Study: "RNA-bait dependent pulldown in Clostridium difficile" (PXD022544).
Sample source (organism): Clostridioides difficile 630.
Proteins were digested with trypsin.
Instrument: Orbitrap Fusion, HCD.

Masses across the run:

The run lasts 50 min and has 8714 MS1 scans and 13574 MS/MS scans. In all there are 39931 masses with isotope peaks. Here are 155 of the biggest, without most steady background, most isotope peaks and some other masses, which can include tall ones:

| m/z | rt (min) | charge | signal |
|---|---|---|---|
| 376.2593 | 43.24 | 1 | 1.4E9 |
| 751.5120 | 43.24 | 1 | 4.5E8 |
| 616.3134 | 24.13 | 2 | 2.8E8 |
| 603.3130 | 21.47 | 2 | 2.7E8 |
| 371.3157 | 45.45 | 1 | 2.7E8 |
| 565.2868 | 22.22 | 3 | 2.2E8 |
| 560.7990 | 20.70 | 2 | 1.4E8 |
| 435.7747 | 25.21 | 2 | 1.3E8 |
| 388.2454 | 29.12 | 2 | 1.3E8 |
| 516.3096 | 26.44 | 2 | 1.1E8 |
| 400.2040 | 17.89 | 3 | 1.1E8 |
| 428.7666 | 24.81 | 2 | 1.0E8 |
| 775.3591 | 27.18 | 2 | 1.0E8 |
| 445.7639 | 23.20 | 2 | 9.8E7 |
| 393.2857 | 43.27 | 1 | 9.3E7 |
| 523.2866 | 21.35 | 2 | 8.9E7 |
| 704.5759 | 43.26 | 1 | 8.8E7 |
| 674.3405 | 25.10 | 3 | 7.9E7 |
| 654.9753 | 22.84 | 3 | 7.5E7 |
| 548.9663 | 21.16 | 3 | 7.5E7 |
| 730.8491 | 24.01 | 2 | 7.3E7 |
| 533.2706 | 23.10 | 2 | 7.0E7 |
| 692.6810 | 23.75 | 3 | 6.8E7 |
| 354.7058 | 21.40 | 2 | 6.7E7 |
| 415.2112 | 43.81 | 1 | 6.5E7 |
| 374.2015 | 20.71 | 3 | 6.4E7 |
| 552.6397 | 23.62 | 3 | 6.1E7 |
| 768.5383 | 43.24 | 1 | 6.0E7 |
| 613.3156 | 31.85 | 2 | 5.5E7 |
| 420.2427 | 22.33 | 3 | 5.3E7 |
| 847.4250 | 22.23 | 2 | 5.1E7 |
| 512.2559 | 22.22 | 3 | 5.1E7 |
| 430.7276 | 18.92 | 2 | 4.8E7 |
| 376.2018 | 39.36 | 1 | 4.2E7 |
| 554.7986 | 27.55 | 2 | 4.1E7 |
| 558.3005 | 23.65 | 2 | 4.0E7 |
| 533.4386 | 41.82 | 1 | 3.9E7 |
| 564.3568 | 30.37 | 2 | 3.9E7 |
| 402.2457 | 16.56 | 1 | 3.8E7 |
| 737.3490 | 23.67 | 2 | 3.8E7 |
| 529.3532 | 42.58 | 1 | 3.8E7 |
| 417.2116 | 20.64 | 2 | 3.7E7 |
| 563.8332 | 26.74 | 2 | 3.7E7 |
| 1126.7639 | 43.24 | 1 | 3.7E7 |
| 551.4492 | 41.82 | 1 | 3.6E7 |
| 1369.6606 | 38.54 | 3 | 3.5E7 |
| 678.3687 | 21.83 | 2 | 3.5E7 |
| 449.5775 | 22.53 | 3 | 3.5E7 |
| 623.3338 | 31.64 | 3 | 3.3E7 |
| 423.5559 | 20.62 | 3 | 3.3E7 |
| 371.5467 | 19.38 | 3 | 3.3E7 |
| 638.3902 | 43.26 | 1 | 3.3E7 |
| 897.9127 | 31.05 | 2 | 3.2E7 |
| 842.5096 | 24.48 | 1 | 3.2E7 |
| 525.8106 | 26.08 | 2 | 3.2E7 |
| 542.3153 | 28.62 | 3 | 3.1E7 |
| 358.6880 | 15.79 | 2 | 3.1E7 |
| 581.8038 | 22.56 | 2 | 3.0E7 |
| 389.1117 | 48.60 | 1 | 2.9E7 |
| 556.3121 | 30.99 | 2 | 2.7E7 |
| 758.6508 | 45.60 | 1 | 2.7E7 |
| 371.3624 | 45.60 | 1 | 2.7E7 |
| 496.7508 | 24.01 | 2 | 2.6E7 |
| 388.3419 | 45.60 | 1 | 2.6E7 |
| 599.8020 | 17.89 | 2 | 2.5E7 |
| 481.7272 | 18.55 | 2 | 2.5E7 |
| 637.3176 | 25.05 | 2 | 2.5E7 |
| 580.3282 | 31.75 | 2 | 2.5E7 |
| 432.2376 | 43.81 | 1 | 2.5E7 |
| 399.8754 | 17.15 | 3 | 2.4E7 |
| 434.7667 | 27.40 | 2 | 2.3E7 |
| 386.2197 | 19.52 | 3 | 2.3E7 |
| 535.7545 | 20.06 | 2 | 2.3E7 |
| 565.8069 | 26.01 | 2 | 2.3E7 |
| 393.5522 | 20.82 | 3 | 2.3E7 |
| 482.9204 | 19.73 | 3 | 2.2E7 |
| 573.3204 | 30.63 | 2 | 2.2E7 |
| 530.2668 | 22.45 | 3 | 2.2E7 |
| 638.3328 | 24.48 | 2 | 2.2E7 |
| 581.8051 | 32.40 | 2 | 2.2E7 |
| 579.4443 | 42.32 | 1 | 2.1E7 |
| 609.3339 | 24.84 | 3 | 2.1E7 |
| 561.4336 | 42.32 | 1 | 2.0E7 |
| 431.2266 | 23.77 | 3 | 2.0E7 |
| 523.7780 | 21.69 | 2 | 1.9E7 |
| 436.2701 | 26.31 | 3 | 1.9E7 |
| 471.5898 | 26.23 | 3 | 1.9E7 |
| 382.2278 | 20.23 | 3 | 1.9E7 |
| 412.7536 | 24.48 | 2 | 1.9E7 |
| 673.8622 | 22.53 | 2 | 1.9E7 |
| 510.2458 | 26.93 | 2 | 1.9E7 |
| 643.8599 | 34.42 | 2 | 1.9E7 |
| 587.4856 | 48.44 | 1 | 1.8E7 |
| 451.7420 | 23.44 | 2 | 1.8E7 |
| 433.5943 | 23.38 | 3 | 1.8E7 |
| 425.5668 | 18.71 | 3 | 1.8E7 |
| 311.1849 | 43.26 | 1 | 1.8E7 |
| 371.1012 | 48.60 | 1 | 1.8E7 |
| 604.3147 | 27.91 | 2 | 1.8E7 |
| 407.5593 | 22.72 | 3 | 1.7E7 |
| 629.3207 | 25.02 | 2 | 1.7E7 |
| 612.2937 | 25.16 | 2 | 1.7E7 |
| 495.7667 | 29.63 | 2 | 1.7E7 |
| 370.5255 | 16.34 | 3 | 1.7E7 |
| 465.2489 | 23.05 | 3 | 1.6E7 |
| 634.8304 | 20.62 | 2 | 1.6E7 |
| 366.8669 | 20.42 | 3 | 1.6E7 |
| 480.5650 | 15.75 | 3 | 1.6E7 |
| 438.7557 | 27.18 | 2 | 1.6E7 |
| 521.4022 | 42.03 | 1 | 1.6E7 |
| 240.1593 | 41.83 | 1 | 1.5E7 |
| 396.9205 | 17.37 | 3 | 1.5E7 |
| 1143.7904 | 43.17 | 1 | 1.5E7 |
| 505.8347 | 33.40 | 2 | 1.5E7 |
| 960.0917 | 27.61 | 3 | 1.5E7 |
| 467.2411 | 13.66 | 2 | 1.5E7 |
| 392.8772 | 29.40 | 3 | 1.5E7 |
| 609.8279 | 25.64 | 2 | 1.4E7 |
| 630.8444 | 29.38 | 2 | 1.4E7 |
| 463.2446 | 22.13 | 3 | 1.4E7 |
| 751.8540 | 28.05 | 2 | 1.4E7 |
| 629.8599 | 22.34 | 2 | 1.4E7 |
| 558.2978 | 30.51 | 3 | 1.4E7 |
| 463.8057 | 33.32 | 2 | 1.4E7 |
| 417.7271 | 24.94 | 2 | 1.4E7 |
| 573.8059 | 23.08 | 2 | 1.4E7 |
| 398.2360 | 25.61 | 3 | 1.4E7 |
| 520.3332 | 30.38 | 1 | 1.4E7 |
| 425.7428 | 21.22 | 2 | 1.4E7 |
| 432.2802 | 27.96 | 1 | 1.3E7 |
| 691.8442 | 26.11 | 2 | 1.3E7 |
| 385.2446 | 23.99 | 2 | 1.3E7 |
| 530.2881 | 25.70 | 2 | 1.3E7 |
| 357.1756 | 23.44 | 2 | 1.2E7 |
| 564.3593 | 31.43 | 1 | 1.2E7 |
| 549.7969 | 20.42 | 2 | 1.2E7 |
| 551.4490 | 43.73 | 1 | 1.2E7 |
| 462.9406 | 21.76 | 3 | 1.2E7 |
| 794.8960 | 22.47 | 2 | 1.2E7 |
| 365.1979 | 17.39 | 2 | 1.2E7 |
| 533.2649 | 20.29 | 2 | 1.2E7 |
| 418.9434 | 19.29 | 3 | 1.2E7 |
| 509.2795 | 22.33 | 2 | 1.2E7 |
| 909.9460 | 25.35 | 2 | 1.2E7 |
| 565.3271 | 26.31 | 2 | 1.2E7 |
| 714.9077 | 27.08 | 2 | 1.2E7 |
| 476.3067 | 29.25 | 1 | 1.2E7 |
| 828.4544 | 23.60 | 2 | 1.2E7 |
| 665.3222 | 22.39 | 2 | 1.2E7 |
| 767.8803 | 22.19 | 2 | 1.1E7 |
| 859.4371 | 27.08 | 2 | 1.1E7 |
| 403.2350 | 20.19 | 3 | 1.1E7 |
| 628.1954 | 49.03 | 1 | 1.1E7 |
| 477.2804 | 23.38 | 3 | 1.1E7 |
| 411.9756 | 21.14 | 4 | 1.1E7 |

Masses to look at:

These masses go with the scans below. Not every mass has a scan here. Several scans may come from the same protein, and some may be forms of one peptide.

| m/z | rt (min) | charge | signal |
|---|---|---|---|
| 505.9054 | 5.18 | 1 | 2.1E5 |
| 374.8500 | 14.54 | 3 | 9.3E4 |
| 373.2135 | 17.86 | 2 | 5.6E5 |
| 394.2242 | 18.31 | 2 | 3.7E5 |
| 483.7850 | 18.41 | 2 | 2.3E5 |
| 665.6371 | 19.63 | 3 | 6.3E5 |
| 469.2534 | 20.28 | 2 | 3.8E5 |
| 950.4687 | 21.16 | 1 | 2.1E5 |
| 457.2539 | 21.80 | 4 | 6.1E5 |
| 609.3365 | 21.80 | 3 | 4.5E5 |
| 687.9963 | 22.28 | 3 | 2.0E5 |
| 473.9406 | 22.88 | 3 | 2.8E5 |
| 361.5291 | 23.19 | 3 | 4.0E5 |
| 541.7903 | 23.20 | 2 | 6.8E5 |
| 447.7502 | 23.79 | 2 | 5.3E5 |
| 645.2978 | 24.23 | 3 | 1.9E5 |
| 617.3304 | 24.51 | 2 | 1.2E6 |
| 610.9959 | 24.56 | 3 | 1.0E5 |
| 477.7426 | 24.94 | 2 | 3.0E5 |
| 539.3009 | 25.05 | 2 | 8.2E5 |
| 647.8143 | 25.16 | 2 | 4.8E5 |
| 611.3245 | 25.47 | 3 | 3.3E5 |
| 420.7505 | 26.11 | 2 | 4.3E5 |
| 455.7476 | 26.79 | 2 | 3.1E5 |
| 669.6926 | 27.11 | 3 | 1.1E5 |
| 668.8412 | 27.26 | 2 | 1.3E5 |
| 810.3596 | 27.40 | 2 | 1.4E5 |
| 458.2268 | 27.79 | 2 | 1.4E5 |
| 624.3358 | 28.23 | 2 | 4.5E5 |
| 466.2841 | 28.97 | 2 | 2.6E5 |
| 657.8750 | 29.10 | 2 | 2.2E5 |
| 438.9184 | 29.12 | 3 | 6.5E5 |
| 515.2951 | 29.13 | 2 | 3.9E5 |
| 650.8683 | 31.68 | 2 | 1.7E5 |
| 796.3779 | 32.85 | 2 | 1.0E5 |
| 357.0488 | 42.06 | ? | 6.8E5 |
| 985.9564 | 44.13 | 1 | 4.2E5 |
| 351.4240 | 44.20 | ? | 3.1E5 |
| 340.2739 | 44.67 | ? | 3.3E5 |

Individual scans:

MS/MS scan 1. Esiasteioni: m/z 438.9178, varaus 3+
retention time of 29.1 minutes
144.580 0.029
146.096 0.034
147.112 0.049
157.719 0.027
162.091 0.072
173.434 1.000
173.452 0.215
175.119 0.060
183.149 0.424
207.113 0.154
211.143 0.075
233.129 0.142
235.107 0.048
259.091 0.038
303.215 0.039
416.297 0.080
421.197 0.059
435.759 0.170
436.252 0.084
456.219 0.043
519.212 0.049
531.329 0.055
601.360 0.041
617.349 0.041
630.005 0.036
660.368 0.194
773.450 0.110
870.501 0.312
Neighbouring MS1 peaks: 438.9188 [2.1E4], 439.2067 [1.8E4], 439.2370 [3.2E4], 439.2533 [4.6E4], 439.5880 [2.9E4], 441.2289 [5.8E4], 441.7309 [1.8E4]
Assigned peaks:
175.119  y1
303.215  y2
416.297  y3
531.329  y4
660.368  y5
773.450  y6
870.501  y7
435.759  y7²⁺
235.107  b2
207.113  a2
Interpretation: FSPIPIEDLKR
Confidence: almost certain, 99%
Source protein: DNA polymerase III subunit delta' (CD630_35490, Q181E8)

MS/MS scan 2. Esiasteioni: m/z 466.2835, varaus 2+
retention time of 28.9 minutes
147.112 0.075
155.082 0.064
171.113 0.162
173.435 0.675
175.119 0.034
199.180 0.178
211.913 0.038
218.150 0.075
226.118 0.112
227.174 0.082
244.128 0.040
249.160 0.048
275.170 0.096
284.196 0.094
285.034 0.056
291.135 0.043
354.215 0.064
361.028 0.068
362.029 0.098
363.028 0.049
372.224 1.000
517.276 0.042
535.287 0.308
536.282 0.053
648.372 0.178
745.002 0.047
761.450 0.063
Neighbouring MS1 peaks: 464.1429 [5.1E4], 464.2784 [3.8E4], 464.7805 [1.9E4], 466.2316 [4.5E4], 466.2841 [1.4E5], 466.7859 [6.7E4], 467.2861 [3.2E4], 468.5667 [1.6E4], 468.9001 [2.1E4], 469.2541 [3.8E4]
Assigned peaks:
147.112  y1
218.150  y2
275.170  y3
372.224  y4
535.287  y5
648.372  y6
761.450  y7
171.113  b2
284.196  b3
354.215  y4-H2O
155.082  int. PG
199.180  int. LI-CO
226.118  int. PGA
227.174  int. LI
Interpretation: GLILYPGAK
Confidence: almost certain, 99%
Source protein: Alpha/beta hydrolase fold-5 domain-containing protein (CD630_22280, Q186B9)

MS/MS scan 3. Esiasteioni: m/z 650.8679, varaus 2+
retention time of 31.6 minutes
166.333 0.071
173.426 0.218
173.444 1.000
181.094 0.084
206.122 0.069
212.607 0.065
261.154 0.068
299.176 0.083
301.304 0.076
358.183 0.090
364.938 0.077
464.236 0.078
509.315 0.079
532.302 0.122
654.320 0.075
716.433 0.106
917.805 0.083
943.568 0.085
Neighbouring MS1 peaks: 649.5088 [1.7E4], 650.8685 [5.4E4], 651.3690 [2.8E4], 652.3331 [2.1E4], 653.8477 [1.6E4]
Assigned peaks:
261.154  y2
532.302  y5
716.433  y7
943.568  y9
358.183  b3
Interpretation: M(+15.99)PLNLAILGTNK
Confidence: highly likely, 90%
Source protein: Alpha/beta hydrolase fold-5 domain-containing protein (CD630_22280, Q186B9)

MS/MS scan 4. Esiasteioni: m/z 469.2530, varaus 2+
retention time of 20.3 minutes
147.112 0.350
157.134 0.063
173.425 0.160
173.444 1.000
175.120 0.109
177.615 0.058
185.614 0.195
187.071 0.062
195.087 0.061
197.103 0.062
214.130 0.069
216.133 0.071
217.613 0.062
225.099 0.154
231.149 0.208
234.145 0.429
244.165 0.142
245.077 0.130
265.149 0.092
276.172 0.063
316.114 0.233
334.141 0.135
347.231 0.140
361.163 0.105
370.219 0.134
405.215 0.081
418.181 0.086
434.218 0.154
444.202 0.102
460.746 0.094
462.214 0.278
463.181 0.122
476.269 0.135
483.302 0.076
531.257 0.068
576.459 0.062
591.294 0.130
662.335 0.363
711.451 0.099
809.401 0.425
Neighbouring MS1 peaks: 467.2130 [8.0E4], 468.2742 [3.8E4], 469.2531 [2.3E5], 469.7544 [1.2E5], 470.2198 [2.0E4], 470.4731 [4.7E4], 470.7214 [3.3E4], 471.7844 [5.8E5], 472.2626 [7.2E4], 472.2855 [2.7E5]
Assigned peaks:
147.112  y1
234.145  y2
347.231  y3
476.269  y4
591.294  y5
662.335  y6
809.401  y7
276.172  b2
216.133  y2-H2O
460.746  prec-NH3²⁺
316.114  int. ADE
334.141  int. FAD
463.181  int. FADE
Interpretation: KFADELSK
Confidence: almost certain, 99%
Source protein: DNA polymerase III subunit delta' (CD630_35490, Q181E8)

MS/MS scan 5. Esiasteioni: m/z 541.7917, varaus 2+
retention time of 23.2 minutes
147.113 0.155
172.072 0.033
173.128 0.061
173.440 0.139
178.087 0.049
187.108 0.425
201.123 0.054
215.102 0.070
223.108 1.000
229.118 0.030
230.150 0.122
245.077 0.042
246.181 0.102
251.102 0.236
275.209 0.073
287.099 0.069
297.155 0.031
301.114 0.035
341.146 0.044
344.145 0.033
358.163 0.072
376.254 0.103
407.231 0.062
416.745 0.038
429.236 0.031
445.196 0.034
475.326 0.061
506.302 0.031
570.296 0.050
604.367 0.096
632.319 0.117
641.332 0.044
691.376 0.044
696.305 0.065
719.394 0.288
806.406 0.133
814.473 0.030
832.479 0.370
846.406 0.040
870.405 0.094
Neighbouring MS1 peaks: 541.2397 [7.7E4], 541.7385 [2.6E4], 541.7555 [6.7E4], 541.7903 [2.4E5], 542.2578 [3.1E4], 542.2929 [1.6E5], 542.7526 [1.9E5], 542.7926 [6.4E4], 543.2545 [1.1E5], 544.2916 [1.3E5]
Assigned peaks:
147.113  y1
275.209  y2
376.254  y3
475.326  y4
604.367  y5
719.394  y6
832.479  y7
416.745  y7²⁺
251.102  b2
814.473  y7-H2O
223.108  a2
173.128  int. VT-CO
201.123  int. VT
229.118  int. LD
230.150  int. TK
245.077  int. DE
344.145  int. DEV
358.163  int. LDE
445.196  int. DEVT
Interpretation: SYLDEVTKK
Confidence: almost certain, 99%
Source protein: Peptidase M20 domain-containing protein 2 (CD630_30990, Q184T6)

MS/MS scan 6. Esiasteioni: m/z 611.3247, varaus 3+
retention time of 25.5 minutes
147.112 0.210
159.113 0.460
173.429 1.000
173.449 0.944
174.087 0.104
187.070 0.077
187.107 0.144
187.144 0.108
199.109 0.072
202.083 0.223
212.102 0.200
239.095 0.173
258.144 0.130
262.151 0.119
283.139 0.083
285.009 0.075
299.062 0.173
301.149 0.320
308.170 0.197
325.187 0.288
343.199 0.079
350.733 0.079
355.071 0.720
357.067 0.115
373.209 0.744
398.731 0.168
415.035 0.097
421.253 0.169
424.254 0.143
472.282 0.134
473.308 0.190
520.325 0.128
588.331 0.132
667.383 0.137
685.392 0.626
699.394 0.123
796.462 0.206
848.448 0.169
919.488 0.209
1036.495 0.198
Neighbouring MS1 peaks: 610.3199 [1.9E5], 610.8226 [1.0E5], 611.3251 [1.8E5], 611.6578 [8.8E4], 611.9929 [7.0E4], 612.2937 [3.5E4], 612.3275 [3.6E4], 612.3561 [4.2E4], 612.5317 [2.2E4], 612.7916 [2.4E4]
Assigned peaks:
147.112  y1
373.209  y3
187.107  y3²⁺
472.282  y4
699.394  y6
796.462  y7
398.731  y7²⁺
308.170  b3
421.253  b4
520.325  b5
1036.495  b11
258.144  y2-H2O
283.139  int. APN
325.187  int. PNI
424.254  int. PNIV
Interpretation: IHGIVSN(+0.98)GGEAPNIVPEK
Confidence: highly likely, 85%
Source protein: Peptidase M20 domain-containing protein 2 (CD630_30990, Q184T6)

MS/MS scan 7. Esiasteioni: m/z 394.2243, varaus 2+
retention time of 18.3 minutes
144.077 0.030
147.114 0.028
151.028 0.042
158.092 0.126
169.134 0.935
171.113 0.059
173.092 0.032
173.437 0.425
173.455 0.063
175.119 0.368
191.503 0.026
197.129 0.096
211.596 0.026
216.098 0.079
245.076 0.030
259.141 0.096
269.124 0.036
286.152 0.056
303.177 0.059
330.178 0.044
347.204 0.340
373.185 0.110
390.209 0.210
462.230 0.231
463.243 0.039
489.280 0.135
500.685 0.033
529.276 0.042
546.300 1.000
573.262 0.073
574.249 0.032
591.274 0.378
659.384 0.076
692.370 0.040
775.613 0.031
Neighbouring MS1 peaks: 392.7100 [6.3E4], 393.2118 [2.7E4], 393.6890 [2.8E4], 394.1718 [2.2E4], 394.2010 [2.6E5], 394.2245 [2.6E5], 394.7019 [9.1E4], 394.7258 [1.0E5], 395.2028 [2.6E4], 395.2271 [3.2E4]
Assigned peaks:
175.119  y1
303.177  y2
390.209  y3
489.280  y4
546.300  y5
659.384  y6
158.092  y1-NH3
286.152  y2-NH3
373.185  y3-NH3
529.276  y5-NH3
171.113  int. IG
216.098  int. SQ
Interpretation: GAIGVSQR
Confidence: almost certain, 99%
Source protein: Glycine--tRNA ligase alpha subunit (glyQ, Q182B9)

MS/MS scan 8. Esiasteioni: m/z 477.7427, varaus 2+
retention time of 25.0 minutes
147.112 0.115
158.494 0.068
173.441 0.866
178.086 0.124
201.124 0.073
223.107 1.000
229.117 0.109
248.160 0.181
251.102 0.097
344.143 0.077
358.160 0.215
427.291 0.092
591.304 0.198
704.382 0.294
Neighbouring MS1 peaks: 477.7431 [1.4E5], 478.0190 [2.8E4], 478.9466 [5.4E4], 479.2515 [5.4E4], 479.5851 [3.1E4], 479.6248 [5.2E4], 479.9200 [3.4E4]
Against scan 5, the neutral mass is about 128.10 Da lighter. The peaks in common include scan 5's b2 and y1. Moved by the same mass: that scan's y3 to 248.160 (y2 here), y6 to 591.304 (y5 here), y7 to 704.382 (y6 here).
Assigned peaks:
147.112  y1
248.160  y2
591.304  y5
704.382  y6
251.102  b2
223.107  a2
201.124  int. VT
229.117  int. LD
344.143  int. DEV
358.160  int. LDE
Interpretation: SYLDEVTK
Confidence: more likely than not, 80%
Source protein: Peptidase M20 domain-containing protein 2 (CD630_30990, Q184T6), if the peptide is right

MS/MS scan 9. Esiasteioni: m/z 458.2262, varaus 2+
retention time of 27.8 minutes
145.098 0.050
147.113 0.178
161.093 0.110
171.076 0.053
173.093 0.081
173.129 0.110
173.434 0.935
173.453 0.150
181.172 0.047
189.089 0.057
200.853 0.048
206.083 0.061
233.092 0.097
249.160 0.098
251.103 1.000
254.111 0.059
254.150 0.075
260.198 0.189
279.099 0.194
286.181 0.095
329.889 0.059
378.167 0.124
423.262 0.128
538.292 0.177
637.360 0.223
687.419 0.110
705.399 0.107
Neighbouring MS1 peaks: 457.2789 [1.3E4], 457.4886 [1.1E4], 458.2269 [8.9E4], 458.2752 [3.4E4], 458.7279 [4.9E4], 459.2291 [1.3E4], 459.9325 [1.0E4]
Assigned peaks:
147.113  y1
260.198  y2
423.262  y3
538.292  y4
637.360  y5
279.099  b2
378.167  b3
251.103  a2
Interpretation: DYVDYLK
Confidence: almost certain, 99%
Source protein: Phosphoglucosamine mutase (glmM, Q18CL0)

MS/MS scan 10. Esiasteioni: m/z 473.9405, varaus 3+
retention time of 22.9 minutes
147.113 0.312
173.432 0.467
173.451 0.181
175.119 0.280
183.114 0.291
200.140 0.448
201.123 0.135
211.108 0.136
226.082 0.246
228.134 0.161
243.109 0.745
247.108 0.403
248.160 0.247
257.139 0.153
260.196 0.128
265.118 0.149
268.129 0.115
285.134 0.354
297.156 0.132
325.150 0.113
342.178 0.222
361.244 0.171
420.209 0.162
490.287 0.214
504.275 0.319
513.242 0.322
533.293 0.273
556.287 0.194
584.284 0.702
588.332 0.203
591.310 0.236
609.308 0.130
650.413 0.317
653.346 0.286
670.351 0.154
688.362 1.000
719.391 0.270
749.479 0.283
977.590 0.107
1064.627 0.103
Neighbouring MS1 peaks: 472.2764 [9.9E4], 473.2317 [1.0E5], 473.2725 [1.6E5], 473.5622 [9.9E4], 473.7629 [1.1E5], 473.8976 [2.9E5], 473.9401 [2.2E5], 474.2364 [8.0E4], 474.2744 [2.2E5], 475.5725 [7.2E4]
Assigned peaks:
147.113  y1
650.413  y5
749.479  y6
977.590  y8
1064.627  y9
228.134  b2
588.332  y10-NH3²⁺
211.108  b2-NH3
200.140  a2
Interpretation: NLQSDIVIRPHK
Confidence: highly likely, 90%
Source protein: DNA polymerase III subunit delta' (CD630_35490, Q181E8)

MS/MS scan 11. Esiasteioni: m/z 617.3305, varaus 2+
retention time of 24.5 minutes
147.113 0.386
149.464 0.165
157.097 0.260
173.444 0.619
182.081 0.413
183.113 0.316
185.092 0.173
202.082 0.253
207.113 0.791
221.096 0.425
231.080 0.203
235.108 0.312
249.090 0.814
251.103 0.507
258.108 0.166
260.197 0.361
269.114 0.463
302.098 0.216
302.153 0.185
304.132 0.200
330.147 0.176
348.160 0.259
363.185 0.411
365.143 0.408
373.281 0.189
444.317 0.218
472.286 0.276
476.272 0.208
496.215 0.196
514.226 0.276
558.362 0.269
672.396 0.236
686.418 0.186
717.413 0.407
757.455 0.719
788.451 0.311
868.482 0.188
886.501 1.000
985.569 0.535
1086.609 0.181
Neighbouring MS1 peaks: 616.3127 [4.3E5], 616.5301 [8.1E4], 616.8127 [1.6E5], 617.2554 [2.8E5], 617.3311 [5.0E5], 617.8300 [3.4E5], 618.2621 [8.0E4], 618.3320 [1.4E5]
Assigned peaks:
147.113  y1
260.197  y2
373.281  y3
444.317  y4
558.362  y5
686.418  y6
757.455  y7
886.501  y8
985.569  y9
1086.609  y10
249.090  b2
348.160  b3
868.482  y8-H2O
185.092  b2-CH4SO
231.080  b2-H2O
330.147  b3-H2O
221.096  a2
Interpretation: M(+15.99)TVEAQNALLK
Confidence: almost certain, 99%
Source protein: DNA polymerase III subunit delta' (CD630_35490, Q181E8)
Likely co-fragmented peptide: AADDAAGLAISEK/2 at m/z 616.31, with b3 258.108, y3 363.185, y4 476.272, y7 717.413, y8 788.451

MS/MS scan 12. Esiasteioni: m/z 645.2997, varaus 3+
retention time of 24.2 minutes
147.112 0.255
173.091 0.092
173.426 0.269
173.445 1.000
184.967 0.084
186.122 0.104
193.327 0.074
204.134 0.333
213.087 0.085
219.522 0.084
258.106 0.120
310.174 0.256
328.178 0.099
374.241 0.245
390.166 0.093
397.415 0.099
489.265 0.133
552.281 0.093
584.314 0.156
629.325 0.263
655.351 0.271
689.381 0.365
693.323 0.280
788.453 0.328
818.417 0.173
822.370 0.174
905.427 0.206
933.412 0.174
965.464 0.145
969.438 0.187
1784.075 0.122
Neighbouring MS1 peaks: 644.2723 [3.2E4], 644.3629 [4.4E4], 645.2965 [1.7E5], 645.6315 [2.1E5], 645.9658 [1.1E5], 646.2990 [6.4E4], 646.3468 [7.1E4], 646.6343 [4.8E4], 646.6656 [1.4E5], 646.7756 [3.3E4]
Assigned peaks:
147.112  y1
204.134  y2
374.241  y4
489.265  y5
693.323  y7
822.370  y8
969.438  y9
584.314  b5
655.351  b6
328.178  b6²⁺
818.417  b7
965.464  b8
186.122  y2-H2O
629.325  y7-CH4SO
Interpretation: NKLNNAYM(+15.99)FEGM(+15.99)DGIGK
Confidence: almost certain, 99%
Source protein: DNA polymerase III subunit delta' (CD630_35490, Q181E8)

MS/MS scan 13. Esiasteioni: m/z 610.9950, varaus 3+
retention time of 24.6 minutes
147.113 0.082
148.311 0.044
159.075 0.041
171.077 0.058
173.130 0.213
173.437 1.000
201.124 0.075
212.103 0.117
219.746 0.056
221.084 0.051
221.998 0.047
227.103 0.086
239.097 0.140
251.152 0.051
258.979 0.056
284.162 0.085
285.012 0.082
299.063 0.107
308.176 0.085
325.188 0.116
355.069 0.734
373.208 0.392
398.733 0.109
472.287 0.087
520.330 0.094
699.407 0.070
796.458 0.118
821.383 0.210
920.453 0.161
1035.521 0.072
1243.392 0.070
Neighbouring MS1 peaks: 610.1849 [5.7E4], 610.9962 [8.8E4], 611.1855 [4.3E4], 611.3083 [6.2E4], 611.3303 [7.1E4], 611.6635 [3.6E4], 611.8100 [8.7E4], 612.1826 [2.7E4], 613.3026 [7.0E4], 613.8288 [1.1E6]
Relative to scan 6, the neutral mass is about 0.99 Da lighter. Recurring here: that scan's b3, b5, y1, y3, y6, y7 and y7²⁺. Moved by the same mass: that scan's b11 to 1035.521.
Assigned peaks:
147.113  y1
373.208  y3
699.407  y6
796.458  y7
398.733  y7²⁺
251.152  b2
308.176  b3
520.330  b5
1035.521  b11
325.188  int. PNI
Interpretation: IHGIVSNGGEAPNIVPEK
Confidence: highly likely, 90%
Source protein: Peptidase M20 domain-containing protein 2 (CD630_30990, Q184T6)

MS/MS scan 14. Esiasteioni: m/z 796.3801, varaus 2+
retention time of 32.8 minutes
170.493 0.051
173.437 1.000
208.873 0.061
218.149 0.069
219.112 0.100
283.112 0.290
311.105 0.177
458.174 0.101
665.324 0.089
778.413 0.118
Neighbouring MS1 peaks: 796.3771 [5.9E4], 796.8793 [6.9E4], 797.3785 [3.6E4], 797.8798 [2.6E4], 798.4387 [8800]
Assigned peaks:
218.149  y2
665.324  y6
778.413  y7
311.105  b2
458.174  b3
283.112  a2
219.112  int. FA
Interpretation: M(+15.99)YFENIIGQDFAK
Confidence: highly likely, 90%
Source protein: DNA polymerase III subunit delta' (CD630_35490, Q181E8)

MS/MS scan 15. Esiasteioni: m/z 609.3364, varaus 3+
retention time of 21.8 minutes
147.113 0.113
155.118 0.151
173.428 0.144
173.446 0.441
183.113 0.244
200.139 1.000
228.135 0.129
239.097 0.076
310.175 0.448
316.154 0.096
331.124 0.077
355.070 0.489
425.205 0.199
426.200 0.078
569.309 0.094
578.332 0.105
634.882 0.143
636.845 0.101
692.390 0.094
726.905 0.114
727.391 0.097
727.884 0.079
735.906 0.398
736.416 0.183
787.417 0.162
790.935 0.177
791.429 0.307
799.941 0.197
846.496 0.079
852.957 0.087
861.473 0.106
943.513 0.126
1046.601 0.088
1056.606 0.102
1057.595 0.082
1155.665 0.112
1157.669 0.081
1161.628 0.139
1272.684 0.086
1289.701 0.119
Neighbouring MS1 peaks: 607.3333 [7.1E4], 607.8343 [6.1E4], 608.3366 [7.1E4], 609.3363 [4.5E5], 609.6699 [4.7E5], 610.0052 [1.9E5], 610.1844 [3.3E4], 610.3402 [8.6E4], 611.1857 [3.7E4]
Against scan 10, this peptide measures about 406.19 Da heavier. Recurring here: that scan's b2 and y1. Moved by the same mass: scan 10's y5 to 1056.606 (y8 here), y6 to 1155.665 (y9 here).
Assigned peaks:
147.113  y1
310.175  y2
425.205  y3
787.417  y6
943.513  y7
1056.606  y8
1155.665  y9
578.332  y9²⁺
634.882  y10²⁺
692.390  y11²⁺
735.906  y12²⁺
799.941  y13²⁺
228.135  b2
726.905  y12-H2O²⁺
727.391  y12-NH3²⁺
790.935  y13-H2O²⁺
791.429  y13-NH3²⁺
426.200  b4-NH3
200.139  a2
331.124  int. QSD
Interpretation: NLQSDIVIRPHKDYK
Confidence: almost certain, 99%
Source protein: DNA polymerase III subunit delta' (CD630_35490, Q181E8)

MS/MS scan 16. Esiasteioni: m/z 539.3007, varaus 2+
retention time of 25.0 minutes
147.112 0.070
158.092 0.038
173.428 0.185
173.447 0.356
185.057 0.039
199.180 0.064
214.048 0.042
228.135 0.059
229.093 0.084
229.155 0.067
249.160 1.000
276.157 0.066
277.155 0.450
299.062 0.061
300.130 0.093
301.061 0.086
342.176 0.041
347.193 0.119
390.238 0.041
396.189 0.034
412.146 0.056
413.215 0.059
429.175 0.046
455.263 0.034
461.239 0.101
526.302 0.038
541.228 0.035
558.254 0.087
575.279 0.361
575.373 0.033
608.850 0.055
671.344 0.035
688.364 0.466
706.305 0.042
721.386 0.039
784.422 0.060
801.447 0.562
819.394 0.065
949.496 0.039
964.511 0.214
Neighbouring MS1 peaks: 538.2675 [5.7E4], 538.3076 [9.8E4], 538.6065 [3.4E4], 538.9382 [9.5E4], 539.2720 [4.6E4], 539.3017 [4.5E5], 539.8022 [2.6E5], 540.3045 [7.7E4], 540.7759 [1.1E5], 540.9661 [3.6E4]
Assigned peaks:
147.112  y1
276.157  y2
347.193  y3
461.239  y4
575.279  y5
688.364  y6
801.447  y7
964.511  y8
277.155  b2
390.238  b3
558.254  y5-NH3
249.160  a2
228.135  int. IN
229.093  int. NN
300.130  int. NNA
342.176  int. INN
413.215  int. INNA
429.175  int. NNAE
455.263  int. IINN
Interpretation: IYIINNAEK
Confidence: almost certain, 99%
Source protein: DNA polymerase III subunit delta' (CD630_35490, Q181E8)

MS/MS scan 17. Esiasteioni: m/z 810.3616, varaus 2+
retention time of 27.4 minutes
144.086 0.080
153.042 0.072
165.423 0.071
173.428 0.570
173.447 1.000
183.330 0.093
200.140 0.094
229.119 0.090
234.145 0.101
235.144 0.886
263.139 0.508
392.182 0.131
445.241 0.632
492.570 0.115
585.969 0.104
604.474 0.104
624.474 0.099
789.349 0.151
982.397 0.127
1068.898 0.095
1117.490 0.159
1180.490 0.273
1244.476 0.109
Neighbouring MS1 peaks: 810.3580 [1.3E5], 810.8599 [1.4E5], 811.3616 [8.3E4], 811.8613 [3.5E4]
Assigned peaks:
234.145  y2
445.241  y4
982.397  y8
263.139  b2
1180.490  y10-CH4SO
235.144  a2
229.119  int. ID
392.182  int. YID
Interpretation: VYIDFEM(+15.99)NM(+15.99)PNSK
Confidence: more likely than not, 80%
Source protein: Exonuclease (CD630_23970, Q181Y1), if the peptide is right

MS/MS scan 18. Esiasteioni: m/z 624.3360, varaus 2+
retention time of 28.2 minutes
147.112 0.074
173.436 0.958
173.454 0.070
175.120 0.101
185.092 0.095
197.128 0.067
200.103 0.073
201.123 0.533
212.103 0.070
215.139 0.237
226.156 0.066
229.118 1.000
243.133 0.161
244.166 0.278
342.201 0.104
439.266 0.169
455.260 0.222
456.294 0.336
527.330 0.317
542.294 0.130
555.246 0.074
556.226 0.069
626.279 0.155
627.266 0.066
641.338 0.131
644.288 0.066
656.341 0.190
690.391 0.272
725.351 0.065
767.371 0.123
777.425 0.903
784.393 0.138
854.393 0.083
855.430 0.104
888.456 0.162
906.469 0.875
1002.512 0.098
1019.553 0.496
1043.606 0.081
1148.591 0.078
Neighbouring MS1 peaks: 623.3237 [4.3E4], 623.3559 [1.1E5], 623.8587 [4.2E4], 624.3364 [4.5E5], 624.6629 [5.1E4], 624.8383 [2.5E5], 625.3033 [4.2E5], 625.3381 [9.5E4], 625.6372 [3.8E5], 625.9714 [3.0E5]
Assigned peaks:
175.120  y1
456.294  y4
527.330  y5
690.391  y6
777.425  y7
906.469  y8
1019.553  y9
1148.591  y10
229.118  b2
342.201  b3
1002.512  b9
439.266  y4-NH3
888.456  y8-H2O
201.123  a2
215.139  int. EI-CO
243.133  int. EI
Interpretation: VEIESYAPLAR
Confidence: almost certain, 99%
Source protein: Alpha/beta hydrolase fold-5 domain-containing protein (CD630_22280, Q186B9)
Likely co-fragmented peptide: QSIEDAVEFAQNSPNPK/3 at m/z 625.30, with y1 147.112, y2 244.166, y4 455.260, y5 542.294, b6 644.288, y6 656.341, y7 784.393, y8 855.430

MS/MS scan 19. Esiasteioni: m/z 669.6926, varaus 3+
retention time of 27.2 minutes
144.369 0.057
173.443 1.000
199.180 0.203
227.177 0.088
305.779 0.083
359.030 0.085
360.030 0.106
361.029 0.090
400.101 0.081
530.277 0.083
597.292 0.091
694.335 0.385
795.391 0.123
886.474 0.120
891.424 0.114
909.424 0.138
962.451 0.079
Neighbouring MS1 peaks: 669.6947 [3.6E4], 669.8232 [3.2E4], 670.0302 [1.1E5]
Assigned peaks:
597.292  y5
694.335  y6
795.391  y7
909.424  y8
227.177  b2
886.474  b8
891.424  y8-H2O
199.180  a2
Interpretation: IIEDKSSLIVNTPESFSK
Confidence: highly likely, 90%
Source protein: Coenzyme A disulfide reductase (CoA-disulfide reductase) (CoADR) (CD630_17970, Q187A7)

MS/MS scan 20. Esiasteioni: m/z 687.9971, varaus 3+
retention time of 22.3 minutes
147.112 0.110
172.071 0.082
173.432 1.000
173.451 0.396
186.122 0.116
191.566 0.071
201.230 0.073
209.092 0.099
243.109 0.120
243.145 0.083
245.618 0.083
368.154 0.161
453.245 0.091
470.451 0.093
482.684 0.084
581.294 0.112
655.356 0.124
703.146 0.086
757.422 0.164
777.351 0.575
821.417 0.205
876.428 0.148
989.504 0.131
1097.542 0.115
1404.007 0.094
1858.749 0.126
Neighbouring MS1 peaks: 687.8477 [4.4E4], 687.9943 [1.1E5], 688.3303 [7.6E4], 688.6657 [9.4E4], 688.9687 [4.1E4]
Compared with scan 12, the neutral mass is about 128.09 Da heavier. Shared peaks include scan 12's b6 and y1. Moved by the same mass: that scan's y7 to 821.417 (y8 here), y9 to 1097.542 (y10 here).
Assigned peaks:
147.112  y1
821.417  y8
1097.542  y10
243.145  b2
655.356  b6
757.422  y8-CH4SO
453.245  b4-NH3
Interpretation: NKLNNAYM(+15.99)FEGM(+15.99)DGIGKK
Confidence: highly likely, 90%
Source protein: DNA polymerase III subunit delta' (CD630_35490, Q181E8)

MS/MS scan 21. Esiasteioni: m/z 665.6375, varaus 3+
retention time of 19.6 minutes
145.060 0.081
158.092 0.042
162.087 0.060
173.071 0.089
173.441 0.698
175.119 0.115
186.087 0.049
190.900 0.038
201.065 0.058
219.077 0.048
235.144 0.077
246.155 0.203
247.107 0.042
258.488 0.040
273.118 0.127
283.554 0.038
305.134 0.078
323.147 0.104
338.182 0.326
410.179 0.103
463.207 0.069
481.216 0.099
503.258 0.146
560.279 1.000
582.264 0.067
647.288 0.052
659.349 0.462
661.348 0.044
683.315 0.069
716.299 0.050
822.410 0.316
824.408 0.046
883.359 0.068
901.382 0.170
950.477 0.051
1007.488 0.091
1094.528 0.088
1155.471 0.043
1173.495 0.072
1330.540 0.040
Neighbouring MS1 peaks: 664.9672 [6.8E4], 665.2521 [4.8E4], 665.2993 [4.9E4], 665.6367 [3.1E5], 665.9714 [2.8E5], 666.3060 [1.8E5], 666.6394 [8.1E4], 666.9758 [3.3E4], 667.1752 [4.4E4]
Assigned peaks: none made
Interpretation: not identified

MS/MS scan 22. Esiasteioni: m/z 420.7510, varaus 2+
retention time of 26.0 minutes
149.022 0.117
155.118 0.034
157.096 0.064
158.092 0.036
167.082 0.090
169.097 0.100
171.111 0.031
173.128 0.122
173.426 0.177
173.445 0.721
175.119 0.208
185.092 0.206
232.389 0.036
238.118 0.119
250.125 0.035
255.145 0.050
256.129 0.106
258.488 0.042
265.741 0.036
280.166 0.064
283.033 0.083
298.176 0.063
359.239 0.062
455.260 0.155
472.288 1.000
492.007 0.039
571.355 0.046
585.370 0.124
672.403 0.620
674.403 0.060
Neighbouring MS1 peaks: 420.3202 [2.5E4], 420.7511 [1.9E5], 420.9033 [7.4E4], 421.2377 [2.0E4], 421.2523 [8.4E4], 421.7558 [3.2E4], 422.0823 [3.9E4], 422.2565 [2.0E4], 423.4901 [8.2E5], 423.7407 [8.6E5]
Assigned peaks:
175.119  y1
472.288  y4
585.370  y5
672.403  y6
169.097  b2
256.129  b3
158.092  y1-NH3
455.260  y4-NH3
238.118  b3-H2O
157.096  int. PS-CO
167.082  int. PS-H2O
185.092  int. PS
280.166  int. PSI-H2O
298.176  int. PSI
Interpretation: APSIPSLR
Confidence: almost certain, 99%
Source protein: Coenzyme A disulfide reductase (CoA-disulfide reductase) (CoADR) (CD630_17970, Q187A7)

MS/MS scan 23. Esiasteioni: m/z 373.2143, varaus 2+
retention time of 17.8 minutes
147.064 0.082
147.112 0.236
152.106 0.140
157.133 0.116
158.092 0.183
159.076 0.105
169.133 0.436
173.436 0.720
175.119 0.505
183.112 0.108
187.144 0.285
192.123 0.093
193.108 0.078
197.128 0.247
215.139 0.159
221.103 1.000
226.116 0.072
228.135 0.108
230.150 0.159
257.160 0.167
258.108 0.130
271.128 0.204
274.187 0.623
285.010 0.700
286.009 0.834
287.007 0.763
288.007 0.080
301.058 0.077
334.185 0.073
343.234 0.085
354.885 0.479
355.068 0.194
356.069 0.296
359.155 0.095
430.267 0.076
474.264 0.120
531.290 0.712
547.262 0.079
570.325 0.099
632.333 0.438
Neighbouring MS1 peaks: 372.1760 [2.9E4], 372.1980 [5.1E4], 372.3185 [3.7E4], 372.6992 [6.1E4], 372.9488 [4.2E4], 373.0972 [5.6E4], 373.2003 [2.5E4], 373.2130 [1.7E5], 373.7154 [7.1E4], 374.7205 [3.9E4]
Assigned peaks:
175.119  y1
274.187  y2
474.264  y4
531.290  y5
632.333  y6
215.139  b2
158.092  y1-NH3
257.160  y2-NH3
197.128  b2-H2O
187.144  a2
258.108  int. GAE
359.155  int. TGAE
Interpretation: LTGAEVR
Confidence: highly likely, 90%
Source protein: Coenzyme A disulfide reductase (CoA-disulfide reductase) (CoADR) (CD630_17970, Q187A7)

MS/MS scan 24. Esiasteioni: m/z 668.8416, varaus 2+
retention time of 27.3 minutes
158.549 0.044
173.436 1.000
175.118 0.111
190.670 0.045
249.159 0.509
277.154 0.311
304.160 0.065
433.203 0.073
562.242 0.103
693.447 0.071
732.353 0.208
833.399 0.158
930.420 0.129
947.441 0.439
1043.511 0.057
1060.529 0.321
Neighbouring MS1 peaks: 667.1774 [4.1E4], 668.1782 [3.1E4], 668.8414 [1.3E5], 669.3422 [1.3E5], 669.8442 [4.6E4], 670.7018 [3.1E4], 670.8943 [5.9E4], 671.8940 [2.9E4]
Assigned peaks:
175.118  y1
304.160  y2
433.203  y3
562.242  y4
732.353  y6
833.399  y7
947.441  y8
1060.529  y9
277.154  b2
930.420  y8-NH3
249.159  a2
Interpretation: YLINTGIEEER
Confidence: almost certain, 99%
Source protein: DNA polymerase III subunit delta' (CD630_35490, Q181E8)

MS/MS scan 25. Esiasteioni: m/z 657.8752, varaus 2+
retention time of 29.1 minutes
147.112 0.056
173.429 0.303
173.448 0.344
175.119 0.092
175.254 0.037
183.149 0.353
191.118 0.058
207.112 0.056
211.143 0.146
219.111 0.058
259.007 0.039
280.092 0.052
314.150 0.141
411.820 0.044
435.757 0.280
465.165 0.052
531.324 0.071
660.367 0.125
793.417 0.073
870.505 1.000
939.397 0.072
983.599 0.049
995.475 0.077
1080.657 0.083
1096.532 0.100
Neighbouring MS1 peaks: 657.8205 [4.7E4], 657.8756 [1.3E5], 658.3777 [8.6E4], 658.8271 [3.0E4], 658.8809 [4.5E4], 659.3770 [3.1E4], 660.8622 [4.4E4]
Same neutral mass as scan 1, in a different charge state and at about the same time. Recurring here: that scan's y1, y4, y5, y7 and y7²⁺.
Assigned peaks:
175.119  y1
531.324  y4
660.367  y5
870.505  y7
435.757  y7²⁺
983.599  y8
314.150  b3-H2O
207.112  a2
183.149  int. PI-CO
211.143  int. PI
Interpretation: FSPIPIEDLKR
Confidence: almost certain, 99%
Source protein: DNA polymerase III subunit delta' (CD630_35490, Q181E8)

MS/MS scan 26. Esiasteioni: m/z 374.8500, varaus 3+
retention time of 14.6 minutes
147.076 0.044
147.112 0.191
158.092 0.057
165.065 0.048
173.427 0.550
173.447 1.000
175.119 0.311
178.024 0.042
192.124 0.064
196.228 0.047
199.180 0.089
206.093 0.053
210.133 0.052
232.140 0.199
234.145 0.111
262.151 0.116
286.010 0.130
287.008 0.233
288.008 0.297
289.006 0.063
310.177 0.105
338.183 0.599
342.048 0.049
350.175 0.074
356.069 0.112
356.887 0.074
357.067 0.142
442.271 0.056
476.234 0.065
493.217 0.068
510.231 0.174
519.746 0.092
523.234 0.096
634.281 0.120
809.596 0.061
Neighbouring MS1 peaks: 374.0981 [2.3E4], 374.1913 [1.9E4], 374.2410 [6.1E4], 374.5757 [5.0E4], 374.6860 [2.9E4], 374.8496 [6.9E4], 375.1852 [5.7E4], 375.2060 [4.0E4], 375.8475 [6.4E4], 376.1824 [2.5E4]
Assigned peaks: none made
Interpretation: no peptide assigned

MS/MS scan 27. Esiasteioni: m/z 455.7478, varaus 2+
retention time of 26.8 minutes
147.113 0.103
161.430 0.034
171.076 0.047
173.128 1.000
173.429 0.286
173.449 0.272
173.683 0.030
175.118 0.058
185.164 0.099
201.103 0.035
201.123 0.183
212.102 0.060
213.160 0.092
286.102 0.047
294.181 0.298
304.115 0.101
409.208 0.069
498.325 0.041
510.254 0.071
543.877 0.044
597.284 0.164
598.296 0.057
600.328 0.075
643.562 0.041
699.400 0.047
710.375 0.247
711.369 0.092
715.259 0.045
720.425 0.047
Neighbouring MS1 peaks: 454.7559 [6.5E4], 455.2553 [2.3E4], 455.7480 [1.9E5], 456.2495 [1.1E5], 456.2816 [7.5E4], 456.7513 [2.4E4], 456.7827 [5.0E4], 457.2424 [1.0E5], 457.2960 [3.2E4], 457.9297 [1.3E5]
Assigned peaks:
147.113  y1
294.181  y2
409.208  y3
510.254  y4
597.284  y5
710.375  y6
201.123  b2
173.128  a2
286.102  int. STD-H2O
304.115  int. STD
Interpretation: SIISTDFK
Confidence: almost certain, 99%
Source protein: Phosphoglucosamine mutase (glmM, Q18CL0)

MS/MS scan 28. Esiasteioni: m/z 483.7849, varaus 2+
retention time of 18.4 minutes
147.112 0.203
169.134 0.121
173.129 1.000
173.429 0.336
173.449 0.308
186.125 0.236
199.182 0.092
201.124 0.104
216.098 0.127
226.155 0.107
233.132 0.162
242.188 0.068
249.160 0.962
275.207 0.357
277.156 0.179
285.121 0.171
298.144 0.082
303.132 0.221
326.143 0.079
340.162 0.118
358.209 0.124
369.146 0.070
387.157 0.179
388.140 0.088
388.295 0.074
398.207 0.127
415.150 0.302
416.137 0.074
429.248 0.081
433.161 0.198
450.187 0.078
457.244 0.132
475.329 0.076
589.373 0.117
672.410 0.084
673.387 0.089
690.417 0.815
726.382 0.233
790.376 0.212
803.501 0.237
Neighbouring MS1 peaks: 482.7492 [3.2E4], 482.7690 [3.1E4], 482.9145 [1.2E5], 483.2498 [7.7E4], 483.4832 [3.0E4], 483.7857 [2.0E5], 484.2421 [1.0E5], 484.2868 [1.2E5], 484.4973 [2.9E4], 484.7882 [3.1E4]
Assigned peaks:
147.112  y1
275.207  y2
388.295  y3
475.329  y4
589.373  y5
690.417  y6
803.501  y7
277.156  b2
672.410  y6-H2O
673.387  y6-NH3
249.160  a2
285.121  int. TNS-H2O
303.132  int. TNS
Interpretation: YLTNSIKK
Confidence: almost certain, 99%
Source protein: DNA polymerase III subunit delta' (CD630_35490, Q181E8)

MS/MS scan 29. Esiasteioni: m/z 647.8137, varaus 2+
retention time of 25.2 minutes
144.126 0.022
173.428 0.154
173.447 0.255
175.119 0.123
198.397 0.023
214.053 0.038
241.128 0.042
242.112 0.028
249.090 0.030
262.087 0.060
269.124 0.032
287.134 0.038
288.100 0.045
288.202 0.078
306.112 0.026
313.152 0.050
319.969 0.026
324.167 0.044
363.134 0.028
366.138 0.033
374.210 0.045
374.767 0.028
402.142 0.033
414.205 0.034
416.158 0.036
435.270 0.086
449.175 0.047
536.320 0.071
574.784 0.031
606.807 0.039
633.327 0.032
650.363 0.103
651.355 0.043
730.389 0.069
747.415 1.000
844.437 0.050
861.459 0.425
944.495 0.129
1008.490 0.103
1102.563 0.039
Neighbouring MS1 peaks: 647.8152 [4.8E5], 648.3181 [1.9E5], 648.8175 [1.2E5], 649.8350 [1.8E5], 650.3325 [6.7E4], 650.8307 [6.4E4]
Assigned peaks:
175.119  y1
288.202  y2
435.270  y3
536.320  y4
650.363  y5
747.415  y6
374.210  y6²⁺
861.459  y7
1008.490  y8
287.134  b4
633.327  y5-NH3
730.389  y6-NH3
844.437  y7-NH3
944.495  y8-CH4SO
1102.563  y10-CH4SO
574.784  y10-H2O²⁺
269.124  b4-H2O
416.158  b5-H2O
249.090  int. TM(+15.99)
262.087  int. M(+15.99)N
288.100  int. GTM(+15.99)-H2O
306.112  int. GTM(+15.99)
313.152  int. PNT
363.134  int. TM(+15.99)N
Interpretation: GAGTM(+15.99)NPNTFLR
Confidence: almost certain, 99%
Source protein: Glycine--tRNA ligase alpha subunit (glyQ, Q182B9)

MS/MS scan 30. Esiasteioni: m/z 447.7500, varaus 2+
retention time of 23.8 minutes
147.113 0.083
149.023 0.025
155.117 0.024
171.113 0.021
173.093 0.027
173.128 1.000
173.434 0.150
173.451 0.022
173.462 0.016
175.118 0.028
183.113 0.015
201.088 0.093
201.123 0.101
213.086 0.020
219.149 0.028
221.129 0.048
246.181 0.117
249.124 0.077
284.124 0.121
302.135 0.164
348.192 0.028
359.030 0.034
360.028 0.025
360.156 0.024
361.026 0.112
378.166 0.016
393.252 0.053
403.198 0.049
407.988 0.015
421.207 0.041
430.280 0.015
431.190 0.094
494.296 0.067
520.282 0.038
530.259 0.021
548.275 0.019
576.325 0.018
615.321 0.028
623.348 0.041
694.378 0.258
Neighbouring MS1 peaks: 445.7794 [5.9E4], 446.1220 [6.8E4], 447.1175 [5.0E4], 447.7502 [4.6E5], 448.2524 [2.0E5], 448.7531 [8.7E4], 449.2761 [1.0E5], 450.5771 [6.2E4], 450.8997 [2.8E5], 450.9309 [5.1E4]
Assigned peaks:
147.113  y1
246.181  y2
393.252  y3
494.296  y4
623.348  y5
694.378  y6
201.123  b2
183.113  b2-H2O
173.128  a2
171.113  int. VA
173.093  int. AE-CO
201.088  int. AE
221.129  int. TF-CO
249.124  int. TF
284.124  int. AET-H2O
302.135  int. AET
348.192  int. TFV
360.156  int. ETF-H2O
378.166  int. ETF
Interpretation: TVAETFVK
Confidence: almost certain, 99%
Source protein: Glycine--tRNA ligase alpha subunit (glyQ, Q182B9)

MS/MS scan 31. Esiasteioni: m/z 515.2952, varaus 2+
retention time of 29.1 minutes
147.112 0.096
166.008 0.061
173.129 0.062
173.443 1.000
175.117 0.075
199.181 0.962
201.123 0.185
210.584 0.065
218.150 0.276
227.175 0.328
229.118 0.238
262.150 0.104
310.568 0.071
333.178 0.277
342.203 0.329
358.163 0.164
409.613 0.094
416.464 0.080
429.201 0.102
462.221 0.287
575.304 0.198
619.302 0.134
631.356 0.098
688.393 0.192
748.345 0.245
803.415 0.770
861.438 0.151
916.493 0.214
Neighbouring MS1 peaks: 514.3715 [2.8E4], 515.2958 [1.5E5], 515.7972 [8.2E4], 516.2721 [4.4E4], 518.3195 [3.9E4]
Assigned peaks:
147.112  y1
218.150  y2
333.178  y3
462.221  y4
575.304  y5
688.393  y6
803.415  y7
916.493  y8
227.175  b2
342.203  b3
201.123  y2-NH3
199.181  a2
229.118  int. ID
358.163  int. IED
429.201  int. IEDA
Interpretation: IIDIIEDAK
Confidence: almost certain, 99%
Source protein: DNA polymerase III subunit delta' (CD630_35490, Q181E8)

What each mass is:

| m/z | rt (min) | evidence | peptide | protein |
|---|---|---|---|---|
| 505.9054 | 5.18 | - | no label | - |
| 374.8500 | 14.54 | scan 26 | no label | - |
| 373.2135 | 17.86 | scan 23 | LTGAEVR | Coenzyme A disulfide reductase (CoA-disulfide reductase) (CoADR) (Q187A7) |
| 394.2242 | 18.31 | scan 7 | GAIGVSQR | glyQ |
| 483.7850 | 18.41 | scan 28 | YLTNSIKK | DNA polymerase III subunit delta' (Q181E8) |
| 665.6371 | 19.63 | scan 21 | no label | - |
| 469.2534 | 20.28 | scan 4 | KFADELSK | DNA polymerase III subunit delta' (Q181E8) |
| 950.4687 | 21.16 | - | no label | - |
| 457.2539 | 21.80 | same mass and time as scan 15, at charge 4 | NLQSDIVIRPHKDYK | DNA polymerase III subunit delta' (Q181E8) |
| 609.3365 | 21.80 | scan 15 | NLQSDIVIRPHKDYK | DNA polymerase III subunit delta' (Q181E8) |
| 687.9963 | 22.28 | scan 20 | NKLNNAYM(+15.99)FEGM(+15.99)DGIGKK | DNA polymerase III subunit delta' (Q181E8) |
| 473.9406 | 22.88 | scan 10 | NLQSDIVIRPHK | DNA polymerase III subunit delta' (Q181E8) |
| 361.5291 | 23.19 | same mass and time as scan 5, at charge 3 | SYLDEVTKK | Peptidase M20 domain-containing protein 2 (Q184T6) |
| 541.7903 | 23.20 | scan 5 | SYLDEVTKK | Peptidase M20 domain-containing protein 2 (Q184T6) |
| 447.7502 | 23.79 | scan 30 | TVAETFVK | glyQ |
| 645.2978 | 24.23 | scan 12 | NKLNNAYM(+15.99)FEGM(+15.99)DGIGK | DNA polymerase III subunit delta' (Q181E8) |
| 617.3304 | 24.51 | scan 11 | M(+15.99)TVEAQNALLK | DNA polymerase III subunit delta' (Q181E8) |
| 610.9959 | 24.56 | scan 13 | IHGIVSNGGEAPNIVPEK | Peptidase M20 domain-containing protein 2 (Q184T6) |
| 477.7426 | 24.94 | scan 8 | SYLDEVTK (uncertain) | Peptidase M20 domain-containing protein 2 (Q184T6), if the peptide is right |
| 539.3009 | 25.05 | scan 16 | IYIINNAEK | DNA polymerase III subunit delta' (Q181E8) |
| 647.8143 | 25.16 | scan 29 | GAGTM(+15.99)NPNTFLR | glyQ |
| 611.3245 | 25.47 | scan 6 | IHGIVSN(+0.98)GGEAPNIVPEK | Peptidase M20 domain-containing protein 2 (Q184T6) |
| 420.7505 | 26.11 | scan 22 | APSIPSLR | Coenzyme A disulfide reductase (CoA-disulfide reductase) (CoADR) (Q187A7) |
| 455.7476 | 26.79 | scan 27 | SIISTDFK | glmM |
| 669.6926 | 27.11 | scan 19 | IIEDKSSLIVNTPESFSK | Coenzyme A disulfide reductase (CoA-disulfide reductase) (CoADR) (Q187A7) |
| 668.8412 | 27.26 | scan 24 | YLINTGIEEER | DNA polymerase III subunit delta' (Q181E8) |
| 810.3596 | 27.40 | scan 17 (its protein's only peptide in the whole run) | VYIDFEM(+15.99)NM(+15.99)PNSK (uncertain) | Exonuclease (Q181Y1), if the peptide is right (rests on one peptide) |
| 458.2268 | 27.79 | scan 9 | DYVDYLK | glmM |
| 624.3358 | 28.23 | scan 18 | VEIESYAPLAR | Alpha/beta hydrolase fold-5 domain-containing protein (Q186B9) |
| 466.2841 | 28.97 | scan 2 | GLILYPGAK | Alpha/beta hydrolase fold-5 domain-containing protein (Q186B9) |
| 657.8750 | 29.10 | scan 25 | FSPIPIEDLKR | DNA polymerase III subunit delta' (Q181E8) |
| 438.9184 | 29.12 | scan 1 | FSPIPIEDLKR | DNA polymerase III subunit delta' (Q181E8) |
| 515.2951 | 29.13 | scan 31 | IIDIIEDAK | DNA polymerase III subunit delta' (Q181E8) |
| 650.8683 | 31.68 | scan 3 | M(+15.99)PLNLAILGTNK | Alpha/beta hydrolase fold-5 domain-containing protein (Q186B9) |
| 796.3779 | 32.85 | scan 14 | M(+15.99)YFENIIGQDFAK | DNA polymerase III subunit delta' (Q181E8) |
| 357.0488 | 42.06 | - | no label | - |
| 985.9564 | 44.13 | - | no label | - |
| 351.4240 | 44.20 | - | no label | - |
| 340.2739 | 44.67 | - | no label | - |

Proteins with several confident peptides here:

- Scans 1, 4, 10, 11, 12, 14, 15, 16, 20, 24, 25, 28 and 31: 12 peptides of DNA polymerase III subunit delta' (CD630_35490, Q181E8). These scans cover residues 1-13, 15-48, 79-113, 147-168 and 278-286 of its 311 residues.
- Scans 2, 3 and 18: 3 peptides of Alpha/beta hydrolase fold-5 domain-containing protein (CD630_22280, Q186B9). These scans cover residues 89-108 and 122-133 of its 266 residues.
- Scans 5, 6 and 13: 2 peptides of Peptidase M20 domain-containing protein 2 (CD630_30990, Q184T6). These scans cover residues 222-239 and 252-260 of its 395 residues. Scan 8 may belong here too.
- Scans 7, 29 and 30: 3 peptides of Glycine--tRNA ligase alpha subunit (glyQ, Q182B9). These scans cover residues 30-41, 250-257 and 270-277 of its 292 residues.
- Scans 9 and 27: 2 peptides of Phosphoglucosamine mutase (glmM, Q18CL0). These scans cover residues 158-172 of its 448 residues.
- Scans 19, 22 and 23: 3 peptides of Coenzyme A disulfide reductase (CoA-disulfide reductase) (CoADR) (CD630_17970, Q187A7). These scans cover residues 52-76 and 473-480 of its 543 residues.